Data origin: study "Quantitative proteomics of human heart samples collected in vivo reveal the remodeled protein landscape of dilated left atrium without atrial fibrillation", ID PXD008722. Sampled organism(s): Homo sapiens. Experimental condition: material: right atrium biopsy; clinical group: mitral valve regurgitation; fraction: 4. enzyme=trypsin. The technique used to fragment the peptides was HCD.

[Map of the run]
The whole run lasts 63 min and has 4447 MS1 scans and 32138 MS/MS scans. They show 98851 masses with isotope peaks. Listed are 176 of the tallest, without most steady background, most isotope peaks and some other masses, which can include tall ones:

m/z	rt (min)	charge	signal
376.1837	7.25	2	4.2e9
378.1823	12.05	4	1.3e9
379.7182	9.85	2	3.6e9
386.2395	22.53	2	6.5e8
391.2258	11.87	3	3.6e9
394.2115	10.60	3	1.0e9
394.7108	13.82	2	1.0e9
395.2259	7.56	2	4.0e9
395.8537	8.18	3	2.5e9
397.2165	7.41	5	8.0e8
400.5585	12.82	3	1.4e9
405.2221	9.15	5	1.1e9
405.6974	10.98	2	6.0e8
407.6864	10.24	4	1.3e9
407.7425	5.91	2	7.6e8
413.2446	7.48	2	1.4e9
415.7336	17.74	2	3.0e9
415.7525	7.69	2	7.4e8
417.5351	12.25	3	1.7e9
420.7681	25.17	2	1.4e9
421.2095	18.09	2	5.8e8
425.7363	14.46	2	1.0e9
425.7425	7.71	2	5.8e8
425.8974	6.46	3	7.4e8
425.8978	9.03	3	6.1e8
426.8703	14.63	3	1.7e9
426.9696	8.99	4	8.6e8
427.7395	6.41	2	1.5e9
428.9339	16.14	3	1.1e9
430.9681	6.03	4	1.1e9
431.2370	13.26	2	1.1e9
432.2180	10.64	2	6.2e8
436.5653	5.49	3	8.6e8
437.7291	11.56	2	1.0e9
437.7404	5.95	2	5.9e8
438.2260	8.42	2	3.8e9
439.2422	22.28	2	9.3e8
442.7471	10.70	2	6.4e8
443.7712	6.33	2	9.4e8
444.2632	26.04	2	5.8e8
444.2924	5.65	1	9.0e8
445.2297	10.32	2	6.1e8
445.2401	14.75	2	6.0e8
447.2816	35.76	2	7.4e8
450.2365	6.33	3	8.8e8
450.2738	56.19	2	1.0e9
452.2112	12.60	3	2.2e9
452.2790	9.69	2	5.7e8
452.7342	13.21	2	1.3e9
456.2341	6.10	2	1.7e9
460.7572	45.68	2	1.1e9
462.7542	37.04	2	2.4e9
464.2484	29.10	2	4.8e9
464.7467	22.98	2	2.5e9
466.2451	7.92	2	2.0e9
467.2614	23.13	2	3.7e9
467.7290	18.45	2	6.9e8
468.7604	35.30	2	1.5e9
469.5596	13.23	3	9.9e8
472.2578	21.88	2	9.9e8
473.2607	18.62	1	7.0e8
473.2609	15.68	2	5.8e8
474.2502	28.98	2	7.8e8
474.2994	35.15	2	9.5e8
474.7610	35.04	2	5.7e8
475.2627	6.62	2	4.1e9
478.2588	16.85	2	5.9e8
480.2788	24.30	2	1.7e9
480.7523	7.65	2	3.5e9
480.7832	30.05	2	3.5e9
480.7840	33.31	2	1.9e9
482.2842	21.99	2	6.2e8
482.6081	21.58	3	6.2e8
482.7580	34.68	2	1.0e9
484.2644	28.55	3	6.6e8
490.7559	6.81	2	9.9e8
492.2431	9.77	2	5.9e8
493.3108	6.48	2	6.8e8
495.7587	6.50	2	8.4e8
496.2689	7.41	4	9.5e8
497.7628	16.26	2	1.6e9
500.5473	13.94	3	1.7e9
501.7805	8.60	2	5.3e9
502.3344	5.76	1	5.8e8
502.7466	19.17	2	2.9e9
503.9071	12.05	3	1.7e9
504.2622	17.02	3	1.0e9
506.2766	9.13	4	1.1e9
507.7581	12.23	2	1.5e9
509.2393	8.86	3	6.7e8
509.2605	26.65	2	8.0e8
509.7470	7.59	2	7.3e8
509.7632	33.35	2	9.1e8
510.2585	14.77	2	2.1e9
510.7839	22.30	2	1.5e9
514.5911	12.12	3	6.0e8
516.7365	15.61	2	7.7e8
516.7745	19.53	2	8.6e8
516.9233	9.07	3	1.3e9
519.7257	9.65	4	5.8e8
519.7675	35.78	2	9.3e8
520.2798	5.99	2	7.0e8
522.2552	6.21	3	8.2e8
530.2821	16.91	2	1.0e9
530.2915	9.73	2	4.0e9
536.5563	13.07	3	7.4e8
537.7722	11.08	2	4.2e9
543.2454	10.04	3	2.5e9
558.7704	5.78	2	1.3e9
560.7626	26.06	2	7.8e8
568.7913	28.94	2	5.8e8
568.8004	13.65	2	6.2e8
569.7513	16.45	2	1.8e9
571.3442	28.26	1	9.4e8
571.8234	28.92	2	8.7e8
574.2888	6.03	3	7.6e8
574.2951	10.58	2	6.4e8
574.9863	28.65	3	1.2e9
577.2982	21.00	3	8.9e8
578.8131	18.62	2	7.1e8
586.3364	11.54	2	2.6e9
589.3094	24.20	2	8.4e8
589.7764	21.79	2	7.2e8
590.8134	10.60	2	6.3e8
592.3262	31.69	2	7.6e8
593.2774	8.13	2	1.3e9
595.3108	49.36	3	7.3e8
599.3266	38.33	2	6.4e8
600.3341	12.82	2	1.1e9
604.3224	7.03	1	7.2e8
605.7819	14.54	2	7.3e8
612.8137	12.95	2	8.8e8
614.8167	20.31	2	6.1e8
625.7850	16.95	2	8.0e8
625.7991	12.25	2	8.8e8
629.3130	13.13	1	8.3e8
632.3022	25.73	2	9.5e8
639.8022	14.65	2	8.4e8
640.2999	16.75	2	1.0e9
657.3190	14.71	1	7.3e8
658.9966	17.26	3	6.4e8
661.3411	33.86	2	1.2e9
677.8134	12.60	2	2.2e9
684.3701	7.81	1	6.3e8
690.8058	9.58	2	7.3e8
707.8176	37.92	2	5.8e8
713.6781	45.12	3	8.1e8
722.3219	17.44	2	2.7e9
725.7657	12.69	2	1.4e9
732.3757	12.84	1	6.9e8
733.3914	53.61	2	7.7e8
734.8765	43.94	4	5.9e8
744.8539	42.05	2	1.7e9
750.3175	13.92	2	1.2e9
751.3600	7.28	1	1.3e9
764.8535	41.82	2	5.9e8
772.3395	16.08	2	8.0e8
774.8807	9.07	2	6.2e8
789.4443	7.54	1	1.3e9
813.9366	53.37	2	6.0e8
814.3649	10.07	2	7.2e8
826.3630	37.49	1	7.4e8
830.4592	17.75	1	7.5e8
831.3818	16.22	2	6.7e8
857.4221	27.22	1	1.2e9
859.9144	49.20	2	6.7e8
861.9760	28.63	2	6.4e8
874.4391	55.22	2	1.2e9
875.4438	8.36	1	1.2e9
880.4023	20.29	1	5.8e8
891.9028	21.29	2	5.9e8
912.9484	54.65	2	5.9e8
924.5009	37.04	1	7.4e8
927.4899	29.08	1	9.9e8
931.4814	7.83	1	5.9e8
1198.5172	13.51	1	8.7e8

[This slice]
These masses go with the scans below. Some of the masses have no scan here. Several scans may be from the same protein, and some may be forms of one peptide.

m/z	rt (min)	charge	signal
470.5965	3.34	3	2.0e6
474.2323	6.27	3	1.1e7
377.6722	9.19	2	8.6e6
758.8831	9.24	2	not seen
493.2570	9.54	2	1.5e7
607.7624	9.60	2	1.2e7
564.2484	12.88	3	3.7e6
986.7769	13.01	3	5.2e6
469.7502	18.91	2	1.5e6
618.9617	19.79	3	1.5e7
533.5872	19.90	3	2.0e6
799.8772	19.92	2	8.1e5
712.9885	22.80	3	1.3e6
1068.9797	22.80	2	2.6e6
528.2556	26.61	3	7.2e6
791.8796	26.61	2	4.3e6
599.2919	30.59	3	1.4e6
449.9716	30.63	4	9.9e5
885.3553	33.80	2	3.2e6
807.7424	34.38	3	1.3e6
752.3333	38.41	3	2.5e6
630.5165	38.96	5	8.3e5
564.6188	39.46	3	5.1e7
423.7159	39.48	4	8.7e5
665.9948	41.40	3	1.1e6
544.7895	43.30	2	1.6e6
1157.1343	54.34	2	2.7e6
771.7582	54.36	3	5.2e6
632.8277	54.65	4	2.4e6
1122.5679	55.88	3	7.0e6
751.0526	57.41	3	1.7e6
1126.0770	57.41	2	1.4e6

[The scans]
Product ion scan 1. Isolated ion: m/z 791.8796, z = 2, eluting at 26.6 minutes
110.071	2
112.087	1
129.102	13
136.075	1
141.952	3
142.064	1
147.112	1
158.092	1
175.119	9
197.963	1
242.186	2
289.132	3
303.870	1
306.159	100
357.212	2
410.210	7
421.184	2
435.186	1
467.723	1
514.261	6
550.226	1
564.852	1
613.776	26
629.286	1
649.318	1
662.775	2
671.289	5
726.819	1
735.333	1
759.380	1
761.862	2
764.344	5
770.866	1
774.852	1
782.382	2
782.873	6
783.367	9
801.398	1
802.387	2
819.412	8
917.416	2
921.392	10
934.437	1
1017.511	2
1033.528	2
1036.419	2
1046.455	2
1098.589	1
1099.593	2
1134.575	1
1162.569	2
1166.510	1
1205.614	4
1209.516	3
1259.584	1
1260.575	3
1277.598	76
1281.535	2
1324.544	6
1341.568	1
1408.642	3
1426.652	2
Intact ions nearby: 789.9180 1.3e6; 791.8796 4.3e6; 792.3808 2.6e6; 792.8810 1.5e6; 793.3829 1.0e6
Assignments:
* 175.119 = y1
* 306.159 = y2
* 421.184 = y3
* 550.226 = y4
* 819.412 = y6
* 410.210 = y6++
* 934.437 = y7
* 467.723 = y7++
* 613.776 = y9++
* 1341.568 = y10
* 671.289 = y10++
* 735.333 = y11++
* 242.186 = b2
* 357.212 = b3
* 649.318 = b5
* 764.344 = b6
* 1033.528 = b8
* 1162.569 = b9
* 1277.598 = b10
* 1408.642 = b11
* 158.092 = y1-NH3
* 289.132 = y2-NH3
* 801.398 = y6-H2O
* 802.387 = y6-NH3
* 917.416 = y7-NH3
* 1046.455 = y8-NH3
* 1209.516 = y9-NH3
* 1324.544 = y10-NH3
* 662.775 = y10-NH3++
* 726.819 = y11-NH3++
* 1259.584 = b10-H2O
* 1260.575 = b10-NH3
* 1134.575 = a9
* 782.873 = p-H2O++
* 783.367 = p-NH3++
* 514.261 = int EDLR
* 112.087 = immonium R-NH3
* 136.075 = immonium Y
Proposed peptides:
#1 LKDYEDLREDMR, probability 0.99

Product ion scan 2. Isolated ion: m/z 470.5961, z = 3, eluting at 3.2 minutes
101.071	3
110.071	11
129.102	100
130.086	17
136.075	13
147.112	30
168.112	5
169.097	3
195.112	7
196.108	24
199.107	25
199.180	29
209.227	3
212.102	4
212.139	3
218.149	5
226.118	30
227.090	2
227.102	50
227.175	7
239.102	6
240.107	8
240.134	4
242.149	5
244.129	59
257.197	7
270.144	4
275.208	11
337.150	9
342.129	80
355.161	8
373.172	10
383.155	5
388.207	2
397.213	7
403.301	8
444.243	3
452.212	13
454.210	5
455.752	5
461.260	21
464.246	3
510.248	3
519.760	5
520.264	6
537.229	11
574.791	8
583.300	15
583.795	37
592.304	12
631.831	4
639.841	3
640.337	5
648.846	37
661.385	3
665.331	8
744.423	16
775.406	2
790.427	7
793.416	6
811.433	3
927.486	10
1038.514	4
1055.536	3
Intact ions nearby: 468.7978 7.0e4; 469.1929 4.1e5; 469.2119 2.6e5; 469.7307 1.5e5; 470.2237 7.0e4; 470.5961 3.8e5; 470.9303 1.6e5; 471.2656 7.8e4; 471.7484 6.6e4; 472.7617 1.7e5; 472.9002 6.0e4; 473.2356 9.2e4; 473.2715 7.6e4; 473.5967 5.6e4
Assignments:
* 147.112 = y1
* 275.208 = y2
* 403.301 = y3
* 661.385 = y5
* 790.427 = y6
* 927.486 = y7
* 464.246 = y7++
* 1055.536 = y8
* 592.304 = y9++
* 648.846 = y10++
* 227.175 = b2
* 129.102 = y1-H2O
* 130.086 = y1-NH3
* 257.197 = y2-H2O
* 1038.514 = y8-NH3
* 519.760 = y8-NH3++
* 583.300 = y9-H2O++
* 583.795 = y9-NH3++
* 639.841 = y10-H2O++
* 640.337 = y10-NH3++
* 199.180 = a2
* 101.071 = immonium Q
* 110.071 = immonium H
* 520.264 = y8-NH3++ isotope
Proposed peptides:
#1 ILQQHEEEKKK, probability 0.99

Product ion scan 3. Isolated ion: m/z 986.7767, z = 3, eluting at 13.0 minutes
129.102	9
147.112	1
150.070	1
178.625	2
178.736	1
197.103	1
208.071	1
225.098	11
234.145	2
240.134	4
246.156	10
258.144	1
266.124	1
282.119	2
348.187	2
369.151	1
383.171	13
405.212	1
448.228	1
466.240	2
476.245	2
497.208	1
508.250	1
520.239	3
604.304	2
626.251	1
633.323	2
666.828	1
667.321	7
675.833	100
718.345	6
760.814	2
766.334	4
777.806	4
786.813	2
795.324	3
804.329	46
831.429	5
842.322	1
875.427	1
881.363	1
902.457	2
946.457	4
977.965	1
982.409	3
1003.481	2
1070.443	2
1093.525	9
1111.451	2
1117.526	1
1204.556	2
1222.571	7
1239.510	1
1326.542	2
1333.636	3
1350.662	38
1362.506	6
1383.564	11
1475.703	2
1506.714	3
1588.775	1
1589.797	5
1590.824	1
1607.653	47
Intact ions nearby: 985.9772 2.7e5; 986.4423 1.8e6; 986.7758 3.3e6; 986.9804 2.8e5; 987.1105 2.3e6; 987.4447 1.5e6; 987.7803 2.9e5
Assignments: no ion series assigned
Proposed peptides: unidentified

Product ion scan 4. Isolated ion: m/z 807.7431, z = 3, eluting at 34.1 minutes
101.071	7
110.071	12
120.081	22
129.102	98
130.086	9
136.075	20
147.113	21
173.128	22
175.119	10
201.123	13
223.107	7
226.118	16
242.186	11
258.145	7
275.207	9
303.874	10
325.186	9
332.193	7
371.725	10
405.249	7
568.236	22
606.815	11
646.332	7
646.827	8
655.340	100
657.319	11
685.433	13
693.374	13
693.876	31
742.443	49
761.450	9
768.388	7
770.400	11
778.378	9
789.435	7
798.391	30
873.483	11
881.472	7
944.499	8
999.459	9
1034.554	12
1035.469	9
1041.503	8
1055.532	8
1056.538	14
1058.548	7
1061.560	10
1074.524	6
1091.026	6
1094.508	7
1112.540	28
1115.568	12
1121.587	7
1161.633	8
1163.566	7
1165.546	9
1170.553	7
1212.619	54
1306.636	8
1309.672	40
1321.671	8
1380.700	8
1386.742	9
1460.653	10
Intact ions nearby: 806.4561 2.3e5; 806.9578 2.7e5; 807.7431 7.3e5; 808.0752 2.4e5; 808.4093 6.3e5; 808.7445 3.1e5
Assignments:
* 147.113 = y1
* 275.207 = y2
* 742.443 = y6
* 371.725 = y6++
* 944.499 = y8
* 1058.548 = y9
* 1115.568 = y10
* 1212.619 = y11
* 606.815 = y11++
* 1309.672 = y12
* 655.340 = y12++
* 1380.700 = y13
* 242.186 = b2
* 405.249 = b3
* 768.388 = b6
* 881.472 = b7
* 1041.503 = b8
* 1112.540 = b9
* 1306.636 = b11
* 129.102 = y1-H2O
* 130.086 = y1-NH3
* 646.332 = y12-H2O++
* 646.827 = y12-NH3++
* 568.236 = int PPGNSD
* 101.071 = immonium Q
* 136.075 = immonium Y
Proposed peptides:
#1 IKYYAELC[+57.0215]APPGNSDPEQLKK, probability 0.99

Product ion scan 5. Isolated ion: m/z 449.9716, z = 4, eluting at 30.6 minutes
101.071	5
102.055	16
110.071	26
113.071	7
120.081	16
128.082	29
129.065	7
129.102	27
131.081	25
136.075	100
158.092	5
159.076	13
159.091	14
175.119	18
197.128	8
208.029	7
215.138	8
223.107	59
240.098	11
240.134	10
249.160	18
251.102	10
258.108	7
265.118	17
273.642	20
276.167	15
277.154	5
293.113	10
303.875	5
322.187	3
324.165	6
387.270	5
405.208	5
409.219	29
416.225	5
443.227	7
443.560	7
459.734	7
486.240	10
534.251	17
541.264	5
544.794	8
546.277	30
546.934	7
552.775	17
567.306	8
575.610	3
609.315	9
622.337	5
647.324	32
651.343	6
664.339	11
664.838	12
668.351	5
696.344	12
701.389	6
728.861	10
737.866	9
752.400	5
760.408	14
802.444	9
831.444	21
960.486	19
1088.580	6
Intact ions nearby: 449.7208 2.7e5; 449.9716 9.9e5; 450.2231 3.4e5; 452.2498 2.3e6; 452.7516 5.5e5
Assignments:
* 175.119 = y1
* 322.187 = y2
* 409.219 = y3
* 546.277 = y4
* 273.642 = y4++
* 647.324 = y5
* 324.165 = y5++
* 760.408 = y6
* 831.444 = y7
* 416.225 = y7++
* 960.486 = y8
* 1088.580 = y9
* 544.794 = y9++
* 609.315 = y10++
* 737.866 = y12++
* 575.610 = y14+++
* 159.076 = b2
* 158.092 = y1-NH3
* 664.339 = y11-H2O++
* 664.838 = y11-NH3++
* 728.861 = y12-H2O++
* 131.081 = a2
* 197.128 = int LT-H2O
* 215.138 = int LT
* 223.107 = int SY-CO
* 240.098 = int EQ-H2O
* 251.102 = int SY
* 258.108 = int EQ
* 265.118 = int YE-CO
* 293.113 = int YE
* 101.071 = immonium Q
* 102.055 = immonium E
* 110.071 = immonium H
* 120.081 = immonium F
* 136.075 = immonium Y
Proposed peptides:
#1 ASYEQEKEALTHSFR picked at isotope +1, probability 0.99

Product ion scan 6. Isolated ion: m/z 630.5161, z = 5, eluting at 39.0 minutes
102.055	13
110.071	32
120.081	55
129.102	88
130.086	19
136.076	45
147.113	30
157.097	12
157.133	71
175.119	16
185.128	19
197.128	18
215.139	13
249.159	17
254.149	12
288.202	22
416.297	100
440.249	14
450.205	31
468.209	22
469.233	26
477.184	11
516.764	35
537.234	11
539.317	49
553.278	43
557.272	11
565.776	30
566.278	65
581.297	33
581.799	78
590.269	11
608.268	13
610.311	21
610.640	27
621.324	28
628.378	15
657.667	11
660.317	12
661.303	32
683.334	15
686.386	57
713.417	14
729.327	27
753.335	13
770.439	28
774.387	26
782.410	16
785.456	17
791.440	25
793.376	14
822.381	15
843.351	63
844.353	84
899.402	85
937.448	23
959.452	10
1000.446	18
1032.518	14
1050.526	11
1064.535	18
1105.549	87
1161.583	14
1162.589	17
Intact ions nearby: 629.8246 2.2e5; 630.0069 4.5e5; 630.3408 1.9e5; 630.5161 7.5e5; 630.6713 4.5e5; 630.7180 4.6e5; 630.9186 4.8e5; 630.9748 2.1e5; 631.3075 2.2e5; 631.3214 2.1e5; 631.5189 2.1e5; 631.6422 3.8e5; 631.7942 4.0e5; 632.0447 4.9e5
Assignments:
* 147.113 = y1
* 537.234 = y4
* 608.268 = y5
* 899.402 = y8
* 450.205 = y8++
* 1000.446 = y9
* 729.327 = y13++
* 793.376 = y14++
* 185.128 = b2
* 661.303 = b6
* 774.387 = b7
* 937.448 = b8
* 469.233 = b8++
* 1050.526 = b9
* 782.410 = b14++
* 129.102 = y1-H2O
* 130.086 = y1-NH3
* 254.149 = b3-H2O
* 1032.518 = b9-H2O
* 516.764 = b9-H2O++
* 660.317 = b12-H2O++
* 157.133 = a2
* 477.184 = int SDHH
* 102.055 = immonium E
* 110.071 = immonium H
* 136.076 = immonium Y
Proposed peptides:
#1 ALSDHHIYLEGTLLKPNM[+15.9949]VTPGHAC[+57.0215]TQ[+0.9840]K, probability 0.85

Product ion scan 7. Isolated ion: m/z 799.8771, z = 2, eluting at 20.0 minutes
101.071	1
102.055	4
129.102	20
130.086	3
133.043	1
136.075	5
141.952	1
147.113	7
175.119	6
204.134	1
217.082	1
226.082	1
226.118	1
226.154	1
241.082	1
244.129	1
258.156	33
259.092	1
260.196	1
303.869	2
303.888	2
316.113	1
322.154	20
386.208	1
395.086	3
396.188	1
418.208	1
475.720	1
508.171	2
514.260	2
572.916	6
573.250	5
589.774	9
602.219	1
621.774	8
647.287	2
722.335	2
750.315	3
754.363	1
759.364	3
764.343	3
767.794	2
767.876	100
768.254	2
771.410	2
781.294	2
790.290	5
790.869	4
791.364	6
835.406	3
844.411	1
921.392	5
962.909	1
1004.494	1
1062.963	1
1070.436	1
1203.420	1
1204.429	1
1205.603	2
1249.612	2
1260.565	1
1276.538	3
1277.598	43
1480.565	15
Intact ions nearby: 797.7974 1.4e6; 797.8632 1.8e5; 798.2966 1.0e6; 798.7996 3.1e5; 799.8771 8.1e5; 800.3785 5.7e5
Against scan 1, this peptide measures about 16.00 Da heavier. Shared peaks include that scan's b6, b10 and y1. Moved by the same mass, divided by the ion's charge: that scan's y2 to 322.154, y6 to 835.406, y6++ to 418.208, y7++ to 475.720, y9++ to 621.774.
Assignments:
* 175.119 = y1
* 322.154 = y2
* 835.406 = y6
* 418.208 = y6++
* 475.720 = y7++
* 621.774 = y9++
* 764.343 = b6
* 1277.598 = b10
* 258.156 = y2-CH4SO
* 771.410 = y6-CH4SO
* 386.208 = y6-CH4SO++
* 589.774 = y9-CH4SO++
* 1260.565 = b10-NH3
* 1249.612 = a10
* 767.876 = p-CH4SO++
* 790.869 = p-H2O++
* 791.364 = p-NH3++
* 514.260 = int EDLR
* 102.055 = immonium E
* 136.075 = immonium Y
Proposed peptides:
#1 LKDYEDLREDM[+15.9949]R, probability 0.99

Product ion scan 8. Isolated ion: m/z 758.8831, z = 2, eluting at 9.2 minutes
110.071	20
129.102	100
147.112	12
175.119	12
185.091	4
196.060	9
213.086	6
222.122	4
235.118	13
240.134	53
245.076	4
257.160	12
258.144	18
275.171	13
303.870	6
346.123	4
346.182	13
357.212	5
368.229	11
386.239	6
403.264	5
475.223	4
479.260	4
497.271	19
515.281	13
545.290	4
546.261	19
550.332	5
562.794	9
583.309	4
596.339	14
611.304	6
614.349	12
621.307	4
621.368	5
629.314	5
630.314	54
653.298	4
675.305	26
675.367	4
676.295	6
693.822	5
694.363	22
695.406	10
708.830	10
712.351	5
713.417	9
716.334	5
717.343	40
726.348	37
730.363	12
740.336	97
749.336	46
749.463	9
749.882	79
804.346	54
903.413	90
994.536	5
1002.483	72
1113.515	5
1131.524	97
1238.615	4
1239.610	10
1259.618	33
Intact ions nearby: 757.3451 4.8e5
Assignments:
* 175.119 = y1
* 346.182 = y3
* 475.223 = y4
* 546.261 = y5
* 675.305 = y6
* 804.346 = y7
* 903.413 = y8
* 1002.483 = y9
* 1131.524 = y10
* 1259.618 = y11
* 630.314 = y11++
* 694.363 = y12++
* 258.144 = b2
* 386.239 = b3
* 515.281 = b4
* 614.349 = b5
* 713.417 = b6
* 357.212 = b6++
* 1113.515 = y10-H2O
* 621.307 = y11-H2O++
* 240.134 = b2-H2O
* 368.229 = b3-H2O
* 497.271 = b4-H2O
* 596.339 = b5-H2O
* 695.406 = b6-H2O
* 749.882 = p-H2O++
Proposed peptides:
#1 EKKEVVEEAENGR, probability 0.99

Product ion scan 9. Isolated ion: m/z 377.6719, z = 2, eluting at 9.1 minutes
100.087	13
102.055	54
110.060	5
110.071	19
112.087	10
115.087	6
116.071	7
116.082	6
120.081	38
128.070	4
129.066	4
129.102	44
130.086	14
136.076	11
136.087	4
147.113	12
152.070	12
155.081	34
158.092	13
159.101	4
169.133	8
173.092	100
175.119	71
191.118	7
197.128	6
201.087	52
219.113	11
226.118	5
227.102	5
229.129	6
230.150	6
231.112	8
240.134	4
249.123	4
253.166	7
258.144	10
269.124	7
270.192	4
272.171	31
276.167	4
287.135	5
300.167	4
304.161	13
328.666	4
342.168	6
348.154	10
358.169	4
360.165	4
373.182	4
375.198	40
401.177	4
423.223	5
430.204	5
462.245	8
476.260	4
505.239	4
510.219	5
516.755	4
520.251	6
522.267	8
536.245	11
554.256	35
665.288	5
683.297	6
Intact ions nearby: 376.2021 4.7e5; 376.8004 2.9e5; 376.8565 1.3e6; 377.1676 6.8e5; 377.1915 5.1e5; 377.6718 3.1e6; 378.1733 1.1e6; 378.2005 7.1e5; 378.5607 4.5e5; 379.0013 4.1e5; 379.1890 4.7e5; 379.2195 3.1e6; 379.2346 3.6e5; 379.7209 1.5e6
Assignments: no ion series assigned
Proposed peptides: unidentified

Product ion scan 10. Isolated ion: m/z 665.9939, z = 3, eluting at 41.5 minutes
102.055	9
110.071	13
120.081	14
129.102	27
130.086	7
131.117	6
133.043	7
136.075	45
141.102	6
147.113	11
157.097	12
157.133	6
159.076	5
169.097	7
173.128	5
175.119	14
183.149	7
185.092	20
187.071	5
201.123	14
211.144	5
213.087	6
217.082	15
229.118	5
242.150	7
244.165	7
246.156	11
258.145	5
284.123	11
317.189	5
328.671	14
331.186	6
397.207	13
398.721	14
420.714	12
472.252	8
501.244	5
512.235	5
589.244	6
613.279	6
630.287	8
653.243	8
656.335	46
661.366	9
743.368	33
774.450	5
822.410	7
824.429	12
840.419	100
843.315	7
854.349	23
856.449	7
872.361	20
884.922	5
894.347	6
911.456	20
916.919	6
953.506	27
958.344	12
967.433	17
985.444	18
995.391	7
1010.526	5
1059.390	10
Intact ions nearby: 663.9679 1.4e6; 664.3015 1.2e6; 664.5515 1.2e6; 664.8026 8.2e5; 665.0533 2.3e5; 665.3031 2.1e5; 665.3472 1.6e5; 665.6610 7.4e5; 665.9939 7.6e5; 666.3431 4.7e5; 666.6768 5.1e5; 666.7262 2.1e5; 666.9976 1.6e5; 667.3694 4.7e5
Assignments:
* 175.119 = y1
* 246.156 = y2
* 472.252 = y4
* 656.335 = y6
* 328.671 = y6++
* 743.368 = y7
* 840.419 = y8
* 420.714 = y8++
* 911.456 = y9
* 1010.526 = y10
* 213.087 = b2
* 284.123 = b3
* 397.207 = b4
* 512.235 = b5
* 613.279 = b6
* 872.361 = b9
* 985.444 = b10
* 822.410 = y8-H2O
* 854.349 = b9-H2O
* 967.433 = b10-H2O
* 185.092 = a2
* 141.102 = int PA-CO
* 169.097 = int PA
* 173.128 = int SL-CO
* 201.123 = int SL
* 217.082 = int DT
* 229.118 = int LD
* 258.145 = int GSL
* 102.055 = immonium E
Proposed peptides:
#1 DPALDTN[+0.9840]GSLVAPSPSPEAR picked at isotope +1, probability 0.90

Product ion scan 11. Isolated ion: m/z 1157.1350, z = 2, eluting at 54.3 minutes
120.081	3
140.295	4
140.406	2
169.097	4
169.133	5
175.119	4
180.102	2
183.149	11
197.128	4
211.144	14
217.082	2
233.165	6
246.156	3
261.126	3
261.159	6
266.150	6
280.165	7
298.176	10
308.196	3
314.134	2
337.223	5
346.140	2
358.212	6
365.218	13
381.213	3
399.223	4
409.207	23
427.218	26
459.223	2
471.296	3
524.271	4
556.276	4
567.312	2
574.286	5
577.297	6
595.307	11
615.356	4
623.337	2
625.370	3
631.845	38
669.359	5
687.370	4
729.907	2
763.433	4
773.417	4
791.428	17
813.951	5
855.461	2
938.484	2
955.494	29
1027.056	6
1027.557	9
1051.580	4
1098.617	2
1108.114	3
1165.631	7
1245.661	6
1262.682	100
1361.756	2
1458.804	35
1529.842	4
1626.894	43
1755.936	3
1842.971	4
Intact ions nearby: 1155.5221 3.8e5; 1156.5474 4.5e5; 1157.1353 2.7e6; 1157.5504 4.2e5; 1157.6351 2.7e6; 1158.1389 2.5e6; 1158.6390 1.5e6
Assignments:
* 175.119 = y1
* 246.156 = y2
* 615.356 = y5
* 955.494 = y8
* 1165.631 = y10
* 1262.682 = y11
* 631.845 = y11++
* 1361.756 = y12
* 1458.804 = y13
* 729.907 = y13++
* 1529.842 = y14
* 1626.894 = y15
* 813.951 = y15++
* 1755.936 = y16
* 1842.971 = y17
* 1027.056 = y19++
* 261.159 = b2
* 358.212 = b3
* 471.296 = b4
* 687.370 = b6
* 855.461 = b8
* 1051.580 = b10
* 1245.661 = y11-NH3
* 623.337 = y11-NH3++
* 669.359 = b6-H2O
* 233.165 = a2
* 169.097 = int PA
* 169.133 = int PV-CO
* 183.149 = int IP-CO
* 197.128 = int PV
* 211.144 = int IP
* 217.082 = int SE
* 266.150 = int PAP
* 280.165 = int PLS-H2O
* 298.176 = int PLS
* 308.196 = int PPI
* 314.134 = int SEP
* 365.218 = int PAPV
* 427.218 = int PLSE
* 524.271 = int PLSEP
* 595.307 = int PLSEPA
* 120.081 = immonium F
* 1027.557 = y19++ isotope
Proposed peptides:
#1 FIPLSEPAPVPPIPNEQQLAR, probability 0.99

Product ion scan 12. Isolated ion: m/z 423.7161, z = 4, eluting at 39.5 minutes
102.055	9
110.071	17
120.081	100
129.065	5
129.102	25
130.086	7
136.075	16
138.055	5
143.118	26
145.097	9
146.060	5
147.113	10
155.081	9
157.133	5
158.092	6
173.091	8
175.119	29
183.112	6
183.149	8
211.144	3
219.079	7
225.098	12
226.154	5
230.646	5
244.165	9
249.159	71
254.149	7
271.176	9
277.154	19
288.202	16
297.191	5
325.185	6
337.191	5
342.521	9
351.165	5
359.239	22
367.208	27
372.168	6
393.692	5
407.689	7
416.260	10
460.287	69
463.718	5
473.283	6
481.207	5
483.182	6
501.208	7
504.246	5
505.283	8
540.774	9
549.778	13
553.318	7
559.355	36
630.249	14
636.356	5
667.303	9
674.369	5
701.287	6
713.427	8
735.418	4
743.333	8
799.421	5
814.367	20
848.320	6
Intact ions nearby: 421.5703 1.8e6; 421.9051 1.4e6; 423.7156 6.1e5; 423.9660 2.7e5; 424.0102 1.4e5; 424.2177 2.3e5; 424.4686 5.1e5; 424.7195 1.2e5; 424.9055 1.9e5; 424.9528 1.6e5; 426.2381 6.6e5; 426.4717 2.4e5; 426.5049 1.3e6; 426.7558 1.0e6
Assignments:
* 175.119 = y1
* 288.202 = y2
* 359.239 = y3
* 460.287 = y4
* 230.646 = y4++
* 559.355 = y5
* 372.168 = b3
* 501.208 = b4
* 630.249 = b5
* 743.333 = b6
* 814.367 = b7
* 407.689 = b7++
* 481.207 = b8++
* 667.303 = b12++
* 158.092 = y1-NH3
* 271.176 = y2-NH3
* 713.427 = y7-H2O
* 145.097 = int AT-CO
* 155.081 = int AT-H2O
* 173.091 = int AT
* 219.079 = int AM[+15.9949]
* 225.098 = int SH
* 483.182 = int SHEE
* 102.055 = immonium E
* 110.071 = immonium H
* 120.081 = immonium F
Proposed peptides:
#1 FSHEEIAM[+15.9949]ATVTALR, probability 0.99

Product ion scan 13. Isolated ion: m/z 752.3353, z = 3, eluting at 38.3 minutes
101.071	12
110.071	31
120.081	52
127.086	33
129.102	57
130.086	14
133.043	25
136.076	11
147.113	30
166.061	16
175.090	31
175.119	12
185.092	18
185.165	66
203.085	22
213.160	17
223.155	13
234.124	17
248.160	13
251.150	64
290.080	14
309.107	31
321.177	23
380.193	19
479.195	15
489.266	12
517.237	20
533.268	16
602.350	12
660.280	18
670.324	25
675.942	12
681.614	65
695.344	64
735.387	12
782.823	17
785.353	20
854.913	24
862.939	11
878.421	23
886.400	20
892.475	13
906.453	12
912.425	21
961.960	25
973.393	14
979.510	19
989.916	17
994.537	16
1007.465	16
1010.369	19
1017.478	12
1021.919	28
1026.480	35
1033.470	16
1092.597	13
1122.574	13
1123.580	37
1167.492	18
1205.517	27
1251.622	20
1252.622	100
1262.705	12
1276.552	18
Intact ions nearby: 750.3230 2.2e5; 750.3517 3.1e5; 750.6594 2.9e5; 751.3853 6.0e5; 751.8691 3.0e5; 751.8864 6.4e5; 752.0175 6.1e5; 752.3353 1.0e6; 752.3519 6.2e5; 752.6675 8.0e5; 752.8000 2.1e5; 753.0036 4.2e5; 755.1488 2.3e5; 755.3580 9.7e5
Assignments:
* 147.113 = y1
* 533.268 = y6
* 670.324 = y7
* 785.353 = y8
* 886.400 = y9
* 1033.470 = y10
* 517.237 = y10++
* 1205.517 = y12
* 1276.552 = y13
* 782.823 = y15++
* 973.393 = y18++
* 1021.919 = y19++
* 681.614 = y19+++
* 213.160 = b2
* 129.102 = y1-H2O
* 130.086 = y1-NH3
* 989.916 = y19-CH4SO++
* 185.165 = a2
* 479.195 = int PSFM[+15.9949]
* 101.071 = immonium Q
* 110.071 = immonium H
* 120.081 = immonium F
* 133.043 = immonium C(cam)
Proposed peptides:
#1 VIPSFM[+15.9949]C[+57.0215]QAGDFTN[+0.9840]HNGTGGK, probability 0.98

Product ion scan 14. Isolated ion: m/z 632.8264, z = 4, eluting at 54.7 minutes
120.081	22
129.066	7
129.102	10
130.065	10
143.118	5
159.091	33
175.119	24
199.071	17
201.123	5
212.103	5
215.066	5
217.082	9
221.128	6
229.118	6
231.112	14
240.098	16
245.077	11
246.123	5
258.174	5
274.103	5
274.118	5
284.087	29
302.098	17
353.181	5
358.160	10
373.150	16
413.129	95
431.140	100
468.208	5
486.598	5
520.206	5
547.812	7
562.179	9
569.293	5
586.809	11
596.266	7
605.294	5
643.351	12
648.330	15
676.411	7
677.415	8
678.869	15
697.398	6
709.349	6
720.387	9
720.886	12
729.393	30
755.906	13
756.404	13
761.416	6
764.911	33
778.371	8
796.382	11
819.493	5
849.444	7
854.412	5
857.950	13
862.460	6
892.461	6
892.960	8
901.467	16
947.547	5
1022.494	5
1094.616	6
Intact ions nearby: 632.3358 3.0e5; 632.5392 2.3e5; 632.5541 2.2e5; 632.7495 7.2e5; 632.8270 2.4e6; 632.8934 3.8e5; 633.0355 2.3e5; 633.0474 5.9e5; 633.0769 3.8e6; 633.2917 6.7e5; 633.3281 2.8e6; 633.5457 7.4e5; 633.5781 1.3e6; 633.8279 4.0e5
Assignments:
* 175.119 = y1
* 258.174 = y4++
* 586.809 = y10++
* 643.351 = y11++
* 678.869 = y12++
* 729.393 = y13++
* 486.598 = y13+++
* 764.911 = y14++
* 857.950 = y15++
* 901.467 = y16++
* 720.387 = y13-H2O++
* 720.886 = y13-NH3++
* 755.906 = y14-H2O++
* 756.404 = y14-NH3++
* 849.444 = y15-NH3++
* 892.461 = y16-H2O++
* 892.960 = y16-NH3++
* 240.098 = b2-NH3
* 353.181 = b3-NH3
* 468.208 = b4-NH3
* 596.266 = b5-H2O
* 709.349 = b6-H2O
* 796.382 = b7-H2O
* 358.160 = int LDE
* 159.091 = immonium W
Proposed peptides:
#1 QQLDELSWATALAEGERDALRR, probability 0.90

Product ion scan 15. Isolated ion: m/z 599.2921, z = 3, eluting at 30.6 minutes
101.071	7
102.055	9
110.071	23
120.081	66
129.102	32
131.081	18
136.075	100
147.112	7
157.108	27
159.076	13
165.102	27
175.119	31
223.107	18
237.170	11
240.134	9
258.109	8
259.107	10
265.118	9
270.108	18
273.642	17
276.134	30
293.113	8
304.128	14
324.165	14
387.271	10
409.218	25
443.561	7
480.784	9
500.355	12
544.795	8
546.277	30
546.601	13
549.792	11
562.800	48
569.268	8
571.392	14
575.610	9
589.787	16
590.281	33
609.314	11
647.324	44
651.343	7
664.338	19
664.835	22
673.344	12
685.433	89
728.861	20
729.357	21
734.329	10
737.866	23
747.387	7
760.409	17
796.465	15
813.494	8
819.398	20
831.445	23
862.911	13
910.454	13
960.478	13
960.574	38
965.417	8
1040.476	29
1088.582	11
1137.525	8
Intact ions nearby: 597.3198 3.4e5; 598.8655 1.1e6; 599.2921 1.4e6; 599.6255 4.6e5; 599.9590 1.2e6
Assignments:
* 175.119 = y1
* 409.218 = y3
* 546.277 = y4
* 273.642 = y4++
* 647.324 = y5
* 324.165 = y5++
* 760.409 = y6
* 831.445 = y7
* 1088.582 = y9
* 544.795 = y9++
* 609.314 = y10++
* 673.344 = y11++
* 737.866 = y12++
* 819.398 = y13++
* 546.601 = y13+++
* 862.911 = y14++
* 575.610 = y14+++
* 159.076 = b2
* 965.417 = b8
* 157.108 = y1-H2O
* 664.338 = y11-H2O++
* 664.835 = y11-NH3++
* 728.861 = y12-H2O++
* 729.357 = y12-NH3++
* 304.128 = b3-H2O
* 131.081 = a2
* 258.109 = int EQ
* 265.118 = int YE-CO
* 293.113 = int YE
* 101.071 = immonium Q
* 102.055 = immonium E
* 110.071 = immonium H
* 120.081 = immonium F
* 136.075 = immonium Y
Proposed peptides:
#1 ASYEQEKEALTHSFR, probability 0.99

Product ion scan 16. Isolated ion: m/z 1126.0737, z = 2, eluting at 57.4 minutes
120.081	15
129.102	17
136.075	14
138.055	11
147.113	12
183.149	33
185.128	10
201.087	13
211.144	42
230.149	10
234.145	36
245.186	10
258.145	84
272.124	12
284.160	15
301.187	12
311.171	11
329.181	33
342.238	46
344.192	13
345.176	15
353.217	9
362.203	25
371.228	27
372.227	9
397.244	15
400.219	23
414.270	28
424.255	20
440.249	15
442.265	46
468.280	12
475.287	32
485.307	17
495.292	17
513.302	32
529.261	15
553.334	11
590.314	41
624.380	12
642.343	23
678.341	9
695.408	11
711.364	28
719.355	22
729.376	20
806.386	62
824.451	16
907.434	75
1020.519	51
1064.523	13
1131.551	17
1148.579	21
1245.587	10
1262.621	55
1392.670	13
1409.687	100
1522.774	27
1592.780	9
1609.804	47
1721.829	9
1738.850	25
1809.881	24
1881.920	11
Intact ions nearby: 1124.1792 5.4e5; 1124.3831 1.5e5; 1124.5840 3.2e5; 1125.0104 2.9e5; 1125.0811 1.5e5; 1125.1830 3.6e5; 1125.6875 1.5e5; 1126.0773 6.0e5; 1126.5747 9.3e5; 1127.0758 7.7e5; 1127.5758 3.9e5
Assignments:
* 147.113 = y1
* 234.145 = y2
* 362.203 = y3
* 475.287 = y4
* 590.314 = y5
* 719.355 = y6
* 806.386 = y7
* 907.434 = y8
* 1020.519 = y9
* 1148.579 = y10
* 1262.621 = y11
* 1409.687 = y12
* 1522.774 = y13
* 1609.804 = y14
* 1738.850 = y15
* 1809.881 = y16
* 258.145 = b3
* 371.228 = b4
* 442.265 = b5
* 513.302 = b6
* 642.343 = b7
* 729.376 = b8
* 129.102 = y1-H2O
* 344.192 = y3-H2O
* 345.176 = y3-NH3
* 1131.551 = y10-NH3
* 1245.587 = y11-NH3
* 1392.670 = y12-NH3
* 1592.780 = y14-NH3
* 1721.829 = y15-NH3
* 353.217 = b4-H2O
* 424.255 = b5-H2O
* 495.292 = b6-H2O
* 711.364 = b8-H2O
* 824.451 = b9-H2O
* 230.149 = a3
* 414.270 = a5
* 485.307 = a6
* 185.128 = int LA
* 201.087 = int AE
* 272.124 = int AAE
* 311.171 = int LQS-H2O
* 329.181 = int LQS
* 120.081 = immonium F
Proposed peptides:
#1 SGILAAESIFNQLTSEN[+0.9840]LQSK, probability 0.99

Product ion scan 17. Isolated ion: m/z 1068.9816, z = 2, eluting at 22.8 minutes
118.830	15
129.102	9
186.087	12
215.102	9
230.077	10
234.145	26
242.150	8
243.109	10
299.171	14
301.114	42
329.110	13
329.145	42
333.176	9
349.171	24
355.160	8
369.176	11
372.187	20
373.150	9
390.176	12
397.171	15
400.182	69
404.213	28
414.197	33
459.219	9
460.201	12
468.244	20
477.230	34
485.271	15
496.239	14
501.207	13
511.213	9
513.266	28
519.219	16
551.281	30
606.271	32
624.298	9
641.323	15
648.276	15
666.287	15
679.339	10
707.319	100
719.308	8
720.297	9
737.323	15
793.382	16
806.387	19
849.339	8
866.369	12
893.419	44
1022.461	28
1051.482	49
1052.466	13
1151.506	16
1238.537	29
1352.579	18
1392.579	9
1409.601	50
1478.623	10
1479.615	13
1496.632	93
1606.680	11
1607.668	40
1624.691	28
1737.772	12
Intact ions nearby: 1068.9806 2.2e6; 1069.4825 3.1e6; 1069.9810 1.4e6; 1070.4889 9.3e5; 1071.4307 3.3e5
Assignments:
* 234.145 = y2
* 349.171 = y3
* 477.230 = y4
* 606.271 = y5
* 707.319 = y6
* 806.387 = y7
* 893.419 = y8
* 1022.461 = y9
* 1151.506 = y10
* 1238.537 = y11
* 1352.579 = y12
* 1409.601 = y13
* 1496.632 = y14
* 1624.691 = y15
* 1737.772 = y16
* 215.102 = b2
* 329.145 = b3
* 400.182 = b4
* 513.266 = b5
* 641.323 = b6
* 129.102 = y1-H2O
* 459.219 = y4-H2O
* 460.201 = y4-NH3
* 1392.579 = y13-NH3
* 1478.623 = y14-H2O
* 1479.615 = y14-NH3
* 1606.680 = y15-H2O
* 1607.668 = y15-NH3
* 496.239 = b5-NH3
* 624.298 = b6-NH3
* 372.187 = a4
* 485.271 = a5
* 186.087 = int NA
* 230.077 = int DN
* 242.150 = int LQ
* 299.171 = int NAL
* 301.114 = int DNA
* 414.197 = int DNAL
Proposed peptides:
#1 VDNALQSGNSQ[+0.9840]ESVTEQDSK, probability 0.99

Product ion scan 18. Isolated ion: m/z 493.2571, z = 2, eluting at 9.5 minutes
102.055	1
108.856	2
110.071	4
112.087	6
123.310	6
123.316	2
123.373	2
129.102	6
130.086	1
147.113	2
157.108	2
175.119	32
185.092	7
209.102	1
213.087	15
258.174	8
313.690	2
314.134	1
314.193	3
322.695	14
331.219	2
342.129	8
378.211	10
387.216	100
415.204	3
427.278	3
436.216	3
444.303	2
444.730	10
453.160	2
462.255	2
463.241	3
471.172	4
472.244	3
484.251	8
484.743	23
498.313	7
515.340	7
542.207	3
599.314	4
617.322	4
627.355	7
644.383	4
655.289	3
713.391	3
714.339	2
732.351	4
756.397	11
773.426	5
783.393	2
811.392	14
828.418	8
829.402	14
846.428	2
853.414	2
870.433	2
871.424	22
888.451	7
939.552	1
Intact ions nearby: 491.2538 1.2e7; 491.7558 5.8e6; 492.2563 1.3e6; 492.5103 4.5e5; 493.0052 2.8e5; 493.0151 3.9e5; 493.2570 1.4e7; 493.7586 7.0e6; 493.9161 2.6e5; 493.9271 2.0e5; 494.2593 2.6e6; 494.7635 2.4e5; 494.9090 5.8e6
Assignments:
* 175.119 = y1
* 331.219 = y2
* 444.303 = y3
* 515.340 = y4
* 258.174 = y4++
* 644.383 = y5
* 322.695 = y5++
* 773.426 = y6
* 387.216 = y6++
* 888.451 = y7
* 444.730 = y7++
* 213.087 = b2
* 342.129 = b3
* 471.172 = b4
* 542.207 = b5
* 655.289 = b6
* 811.392 = b7
* 157.108 = y1-H2O
* 314.193 = y2-NH3
* 427.278 = y3-NH3
* 498.313 = y4-NH3
* 627.355 = y5-NH3
* 313.690 = y5-H2O++
* 756.397 = y6-NH3
* 378.211 = y6-H2O++
* 870.433 = y7-H2O
* 871.424 = y7-NH3
* 436.216 = y7-NH3++
* 453.160 = b4-H2O
* 185.092 = a2
* 314.134 = a3
* 783.393 = a7
* 484.251 = p-H2O++
* 484.743 = p-NH3++
* 102.055 = immonium E
* 112.087 = immonium R-NH3
Proposed peptides:
#1 PDEEALRR, probability 0.99

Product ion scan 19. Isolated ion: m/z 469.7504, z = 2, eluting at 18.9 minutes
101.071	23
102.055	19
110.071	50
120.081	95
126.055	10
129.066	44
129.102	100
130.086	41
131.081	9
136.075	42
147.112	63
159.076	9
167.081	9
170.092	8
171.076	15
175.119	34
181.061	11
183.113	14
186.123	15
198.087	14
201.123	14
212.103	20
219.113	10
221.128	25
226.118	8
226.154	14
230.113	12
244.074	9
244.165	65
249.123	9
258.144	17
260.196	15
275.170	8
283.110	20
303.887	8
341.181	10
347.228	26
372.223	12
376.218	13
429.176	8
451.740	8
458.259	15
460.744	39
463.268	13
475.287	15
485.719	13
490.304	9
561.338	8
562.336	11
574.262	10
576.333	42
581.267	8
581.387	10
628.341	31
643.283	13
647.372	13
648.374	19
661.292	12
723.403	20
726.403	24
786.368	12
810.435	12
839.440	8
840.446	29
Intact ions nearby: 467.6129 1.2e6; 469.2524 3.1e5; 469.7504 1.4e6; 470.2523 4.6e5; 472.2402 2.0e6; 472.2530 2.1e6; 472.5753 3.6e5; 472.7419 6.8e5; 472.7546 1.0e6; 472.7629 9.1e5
Assignments:
* 147.112 = y1
* 260.196 = y2
* 347.228 = y3
* 475.287 = y4
* 576.333 = y5
* 723.403 = y6
* 810.435 = y7
* 129.102 = y1-H2O
* 130.086 = y1-NH3
* 458.259 = y4-NH3
* 198.087 = b2-H2O
* 574.262 = b5-H2O
* 661.292 = b6-H2O
* 101.071 = a1
* 460.744 = p-H2O++
* 120.081 = immonium F
Proposed peptides:
#1 QSFTQSLK, probability 0.99

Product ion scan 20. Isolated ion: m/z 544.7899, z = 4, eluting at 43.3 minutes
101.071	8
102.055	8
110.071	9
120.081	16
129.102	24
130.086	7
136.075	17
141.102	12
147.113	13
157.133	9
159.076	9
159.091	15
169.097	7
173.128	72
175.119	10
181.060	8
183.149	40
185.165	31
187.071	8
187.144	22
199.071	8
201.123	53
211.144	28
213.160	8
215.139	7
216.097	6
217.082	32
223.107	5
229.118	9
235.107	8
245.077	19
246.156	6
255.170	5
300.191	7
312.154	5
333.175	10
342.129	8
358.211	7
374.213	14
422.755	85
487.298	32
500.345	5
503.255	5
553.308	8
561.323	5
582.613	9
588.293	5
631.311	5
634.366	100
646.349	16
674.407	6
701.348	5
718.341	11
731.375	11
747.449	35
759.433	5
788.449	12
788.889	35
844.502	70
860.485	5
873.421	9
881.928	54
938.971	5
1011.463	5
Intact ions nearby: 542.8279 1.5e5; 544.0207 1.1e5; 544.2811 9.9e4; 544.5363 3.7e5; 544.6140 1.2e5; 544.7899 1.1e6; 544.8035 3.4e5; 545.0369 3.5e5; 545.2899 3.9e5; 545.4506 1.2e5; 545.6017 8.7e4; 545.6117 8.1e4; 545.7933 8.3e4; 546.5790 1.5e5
Assignments:
* 147.113 = y1
* 333.175 = y3
* 731.375 = y12++
* 788.889 = y13++
* 881.928 = y14++
* 588.293 = y14+++
* 201.123 = b2
* 300.191 = b3
* 129.102 = y1-H2O
* 130.086 = y1-NH3
* 873.421 = y14-NH3++
* 173.128 = a2
* 101.071 = immonium Q
* 102.055 = immonium E
* 159.091 = immonium W
Proposed peptides:
#1 SLVIWDNDRLTC[+57.0215]IQKGEK picked at isotope +1, probability 0.85

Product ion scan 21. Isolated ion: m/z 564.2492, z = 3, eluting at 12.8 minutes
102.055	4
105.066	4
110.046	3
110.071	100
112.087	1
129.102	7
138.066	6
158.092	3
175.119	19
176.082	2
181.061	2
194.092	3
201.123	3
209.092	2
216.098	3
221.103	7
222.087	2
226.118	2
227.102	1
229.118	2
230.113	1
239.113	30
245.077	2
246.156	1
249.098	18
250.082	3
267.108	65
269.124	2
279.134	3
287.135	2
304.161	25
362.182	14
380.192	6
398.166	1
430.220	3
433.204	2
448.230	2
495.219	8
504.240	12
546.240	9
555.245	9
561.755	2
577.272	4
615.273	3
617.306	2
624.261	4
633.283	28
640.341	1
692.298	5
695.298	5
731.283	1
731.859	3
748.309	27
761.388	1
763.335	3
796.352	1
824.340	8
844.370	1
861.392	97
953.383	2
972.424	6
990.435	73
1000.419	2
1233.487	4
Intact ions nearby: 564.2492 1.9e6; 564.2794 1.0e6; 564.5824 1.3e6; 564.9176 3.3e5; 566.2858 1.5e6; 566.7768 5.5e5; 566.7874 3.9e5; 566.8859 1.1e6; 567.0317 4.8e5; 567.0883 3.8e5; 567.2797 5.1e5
Assignments:
* 175.119 = y1
* 246.156 = y2
* 448.230 = y3
* 577.272 = y4
* 692.298 = y5
* 763.335 = y6
* 216.098 = b2
* 158.092 = y1-NH3
* 430.220 = y3-H2O
* 102.055 = immonium E
* 112.087 = immonium R-NH3
Proposed peptides:
#1 SQNKPEDEADEW[+15.9949]AR, probability 0.40

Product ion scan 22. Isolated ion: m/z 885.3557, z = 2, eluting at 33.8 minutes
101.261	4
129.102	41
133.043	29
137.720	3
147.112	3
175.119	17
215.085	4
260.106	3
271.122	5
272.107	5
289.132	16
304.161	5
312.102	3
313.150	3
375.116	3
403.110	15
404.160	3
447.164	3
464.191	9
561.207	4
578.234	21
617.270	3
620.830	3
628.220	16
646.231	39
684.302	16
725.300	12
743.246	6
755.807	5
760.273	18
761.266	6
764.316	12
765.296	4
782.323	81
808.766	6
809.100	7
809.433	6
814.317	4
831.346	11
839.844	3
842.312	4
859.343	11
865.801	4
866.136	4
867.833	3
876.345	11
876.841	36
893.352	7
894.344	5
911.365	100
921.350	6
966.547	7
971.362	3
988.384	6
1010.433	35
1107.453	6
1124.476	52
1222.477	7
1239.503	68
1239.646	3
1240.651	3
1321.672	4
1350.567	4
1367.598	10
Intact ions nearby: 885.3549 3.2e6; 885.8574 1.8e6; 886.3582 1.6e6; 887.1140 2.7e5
Assignments: no ion series assigned
Proposed peptides: unidentified

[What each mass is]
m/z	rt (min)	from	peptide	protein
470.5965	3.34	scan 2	ILQQHEEEKKK	CCDC69
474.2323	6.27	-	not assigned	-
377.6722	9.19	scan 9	not assigned	-
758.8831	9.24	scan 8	EKKEVVEEAENGR	PTMA
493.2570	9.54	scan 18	PDEEALRR	LDB3
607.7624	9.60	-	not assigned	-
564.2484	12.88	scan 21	SQNKPEDEADEW[+15.9949]AR (only a guess)	LDB3, if the peptide is right
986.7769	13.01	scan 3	not assigned	-
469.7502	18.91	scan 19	QSFTQSLK	KIF13A
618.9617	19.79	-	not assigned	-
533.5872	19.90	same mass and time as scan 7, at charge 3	LKDYEDLREDM[+15.9949]R	LAMC1
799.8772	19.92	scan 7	LKDYEDLREDM[+15.9949]R	LAMC1
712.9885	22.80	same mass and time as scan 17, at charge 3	VDNALQSGNSQ[+0.9840]ESVTEQDSK	Immunoglobulin kappa light chain (P0DOX7) (or a close relative)
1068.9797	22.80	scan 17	VDNALQSGNSQ[+0.9840]ESVTEQDSK	Immunoglobulin kappa light chain (P0DOX7) (or a close relative)
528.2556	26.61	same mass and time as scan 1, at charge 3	LKDYEDLREDMR	LAMC1
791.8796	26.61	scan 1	LKDYEDLREDMR	LAMC1
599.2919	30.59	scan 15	ASYEQEKEALTHSFR	CCDC69
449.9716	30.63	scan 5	ASYEQEKEALTHSFR picked at isotope +1	CCDC69
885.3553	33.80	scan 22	not assigned	-
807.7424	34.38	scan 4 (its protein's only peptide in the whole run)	IKYYAELC[+57.0215]APPGNSDPEQLKK	PGM2 (rests on one peptide)
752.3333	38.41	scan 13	VIPSFM[+15.9949]C[+57.0215]QAGDFTN[+0.9840]HNGTGGK	PPIF
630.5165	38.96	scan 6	ALSDHHIYLEGTLLKPNM[+15.9949]VTPGHAC[+57.0215]TQ[+0.9840]K	ALDOA
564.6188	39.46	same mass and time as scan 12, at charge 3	FSHEEIAM[+15.9949]ATVTALR	ALDOA
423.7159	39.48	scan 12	FSHEEIAM[+15.9949]ATVTALR	ALDOA
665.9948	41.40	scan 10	DPALDTN[+0.9840]GSLVAPSPSPEAR picked at isotope +1	LDB3
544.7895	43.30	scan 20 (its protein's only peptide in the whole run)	SLVIWDNDRLTC[+57.0215]IQKGEK picked at isotope +1	RBP7 (rests on one peptide)
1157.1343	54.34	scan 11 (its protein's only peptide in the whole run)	FIPLSEPAPVPPIPNEQQLAR	COPS8 (rests on one peptide)
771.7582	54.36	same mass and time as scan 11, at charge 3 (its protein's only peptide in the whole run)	FIPLSEPAPVPPIPNEQQLAR	COPS8 (rests on one peptide)
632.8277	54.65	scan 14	QQLDELSWATALAEGERDALRR	SYNM
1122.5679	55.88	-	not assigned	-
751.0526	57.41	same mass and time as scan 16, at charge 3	SGILAAESIFNQLTSEN[+0.9840]LQSK	ETFDH
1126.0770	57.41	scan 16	SGILAAESIFNQLTSEN[+0.9840]LQSK	ETFDH

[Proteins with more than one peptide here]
- Scans 2, 5 and 15: 2 peptides of Coiled-coil domain-containing protein 69 (CCDC69, A6NI79). These scans cover residues 63-73 and 110-124 of its 296 residues.
- Scans 6 and 12: 2 peptides of Fructose-bisphosphate aldolase A (ALDOA, P04075). These scans cover residues 216-258 of its 364 residues.
- Scans 10 and 18: 2 peptides of LIM domain-binding protein 3 (LDB3, O75112). These scans cover residues 108-127 and 290-297 of its 727 residues. Scan 21 may belong here too.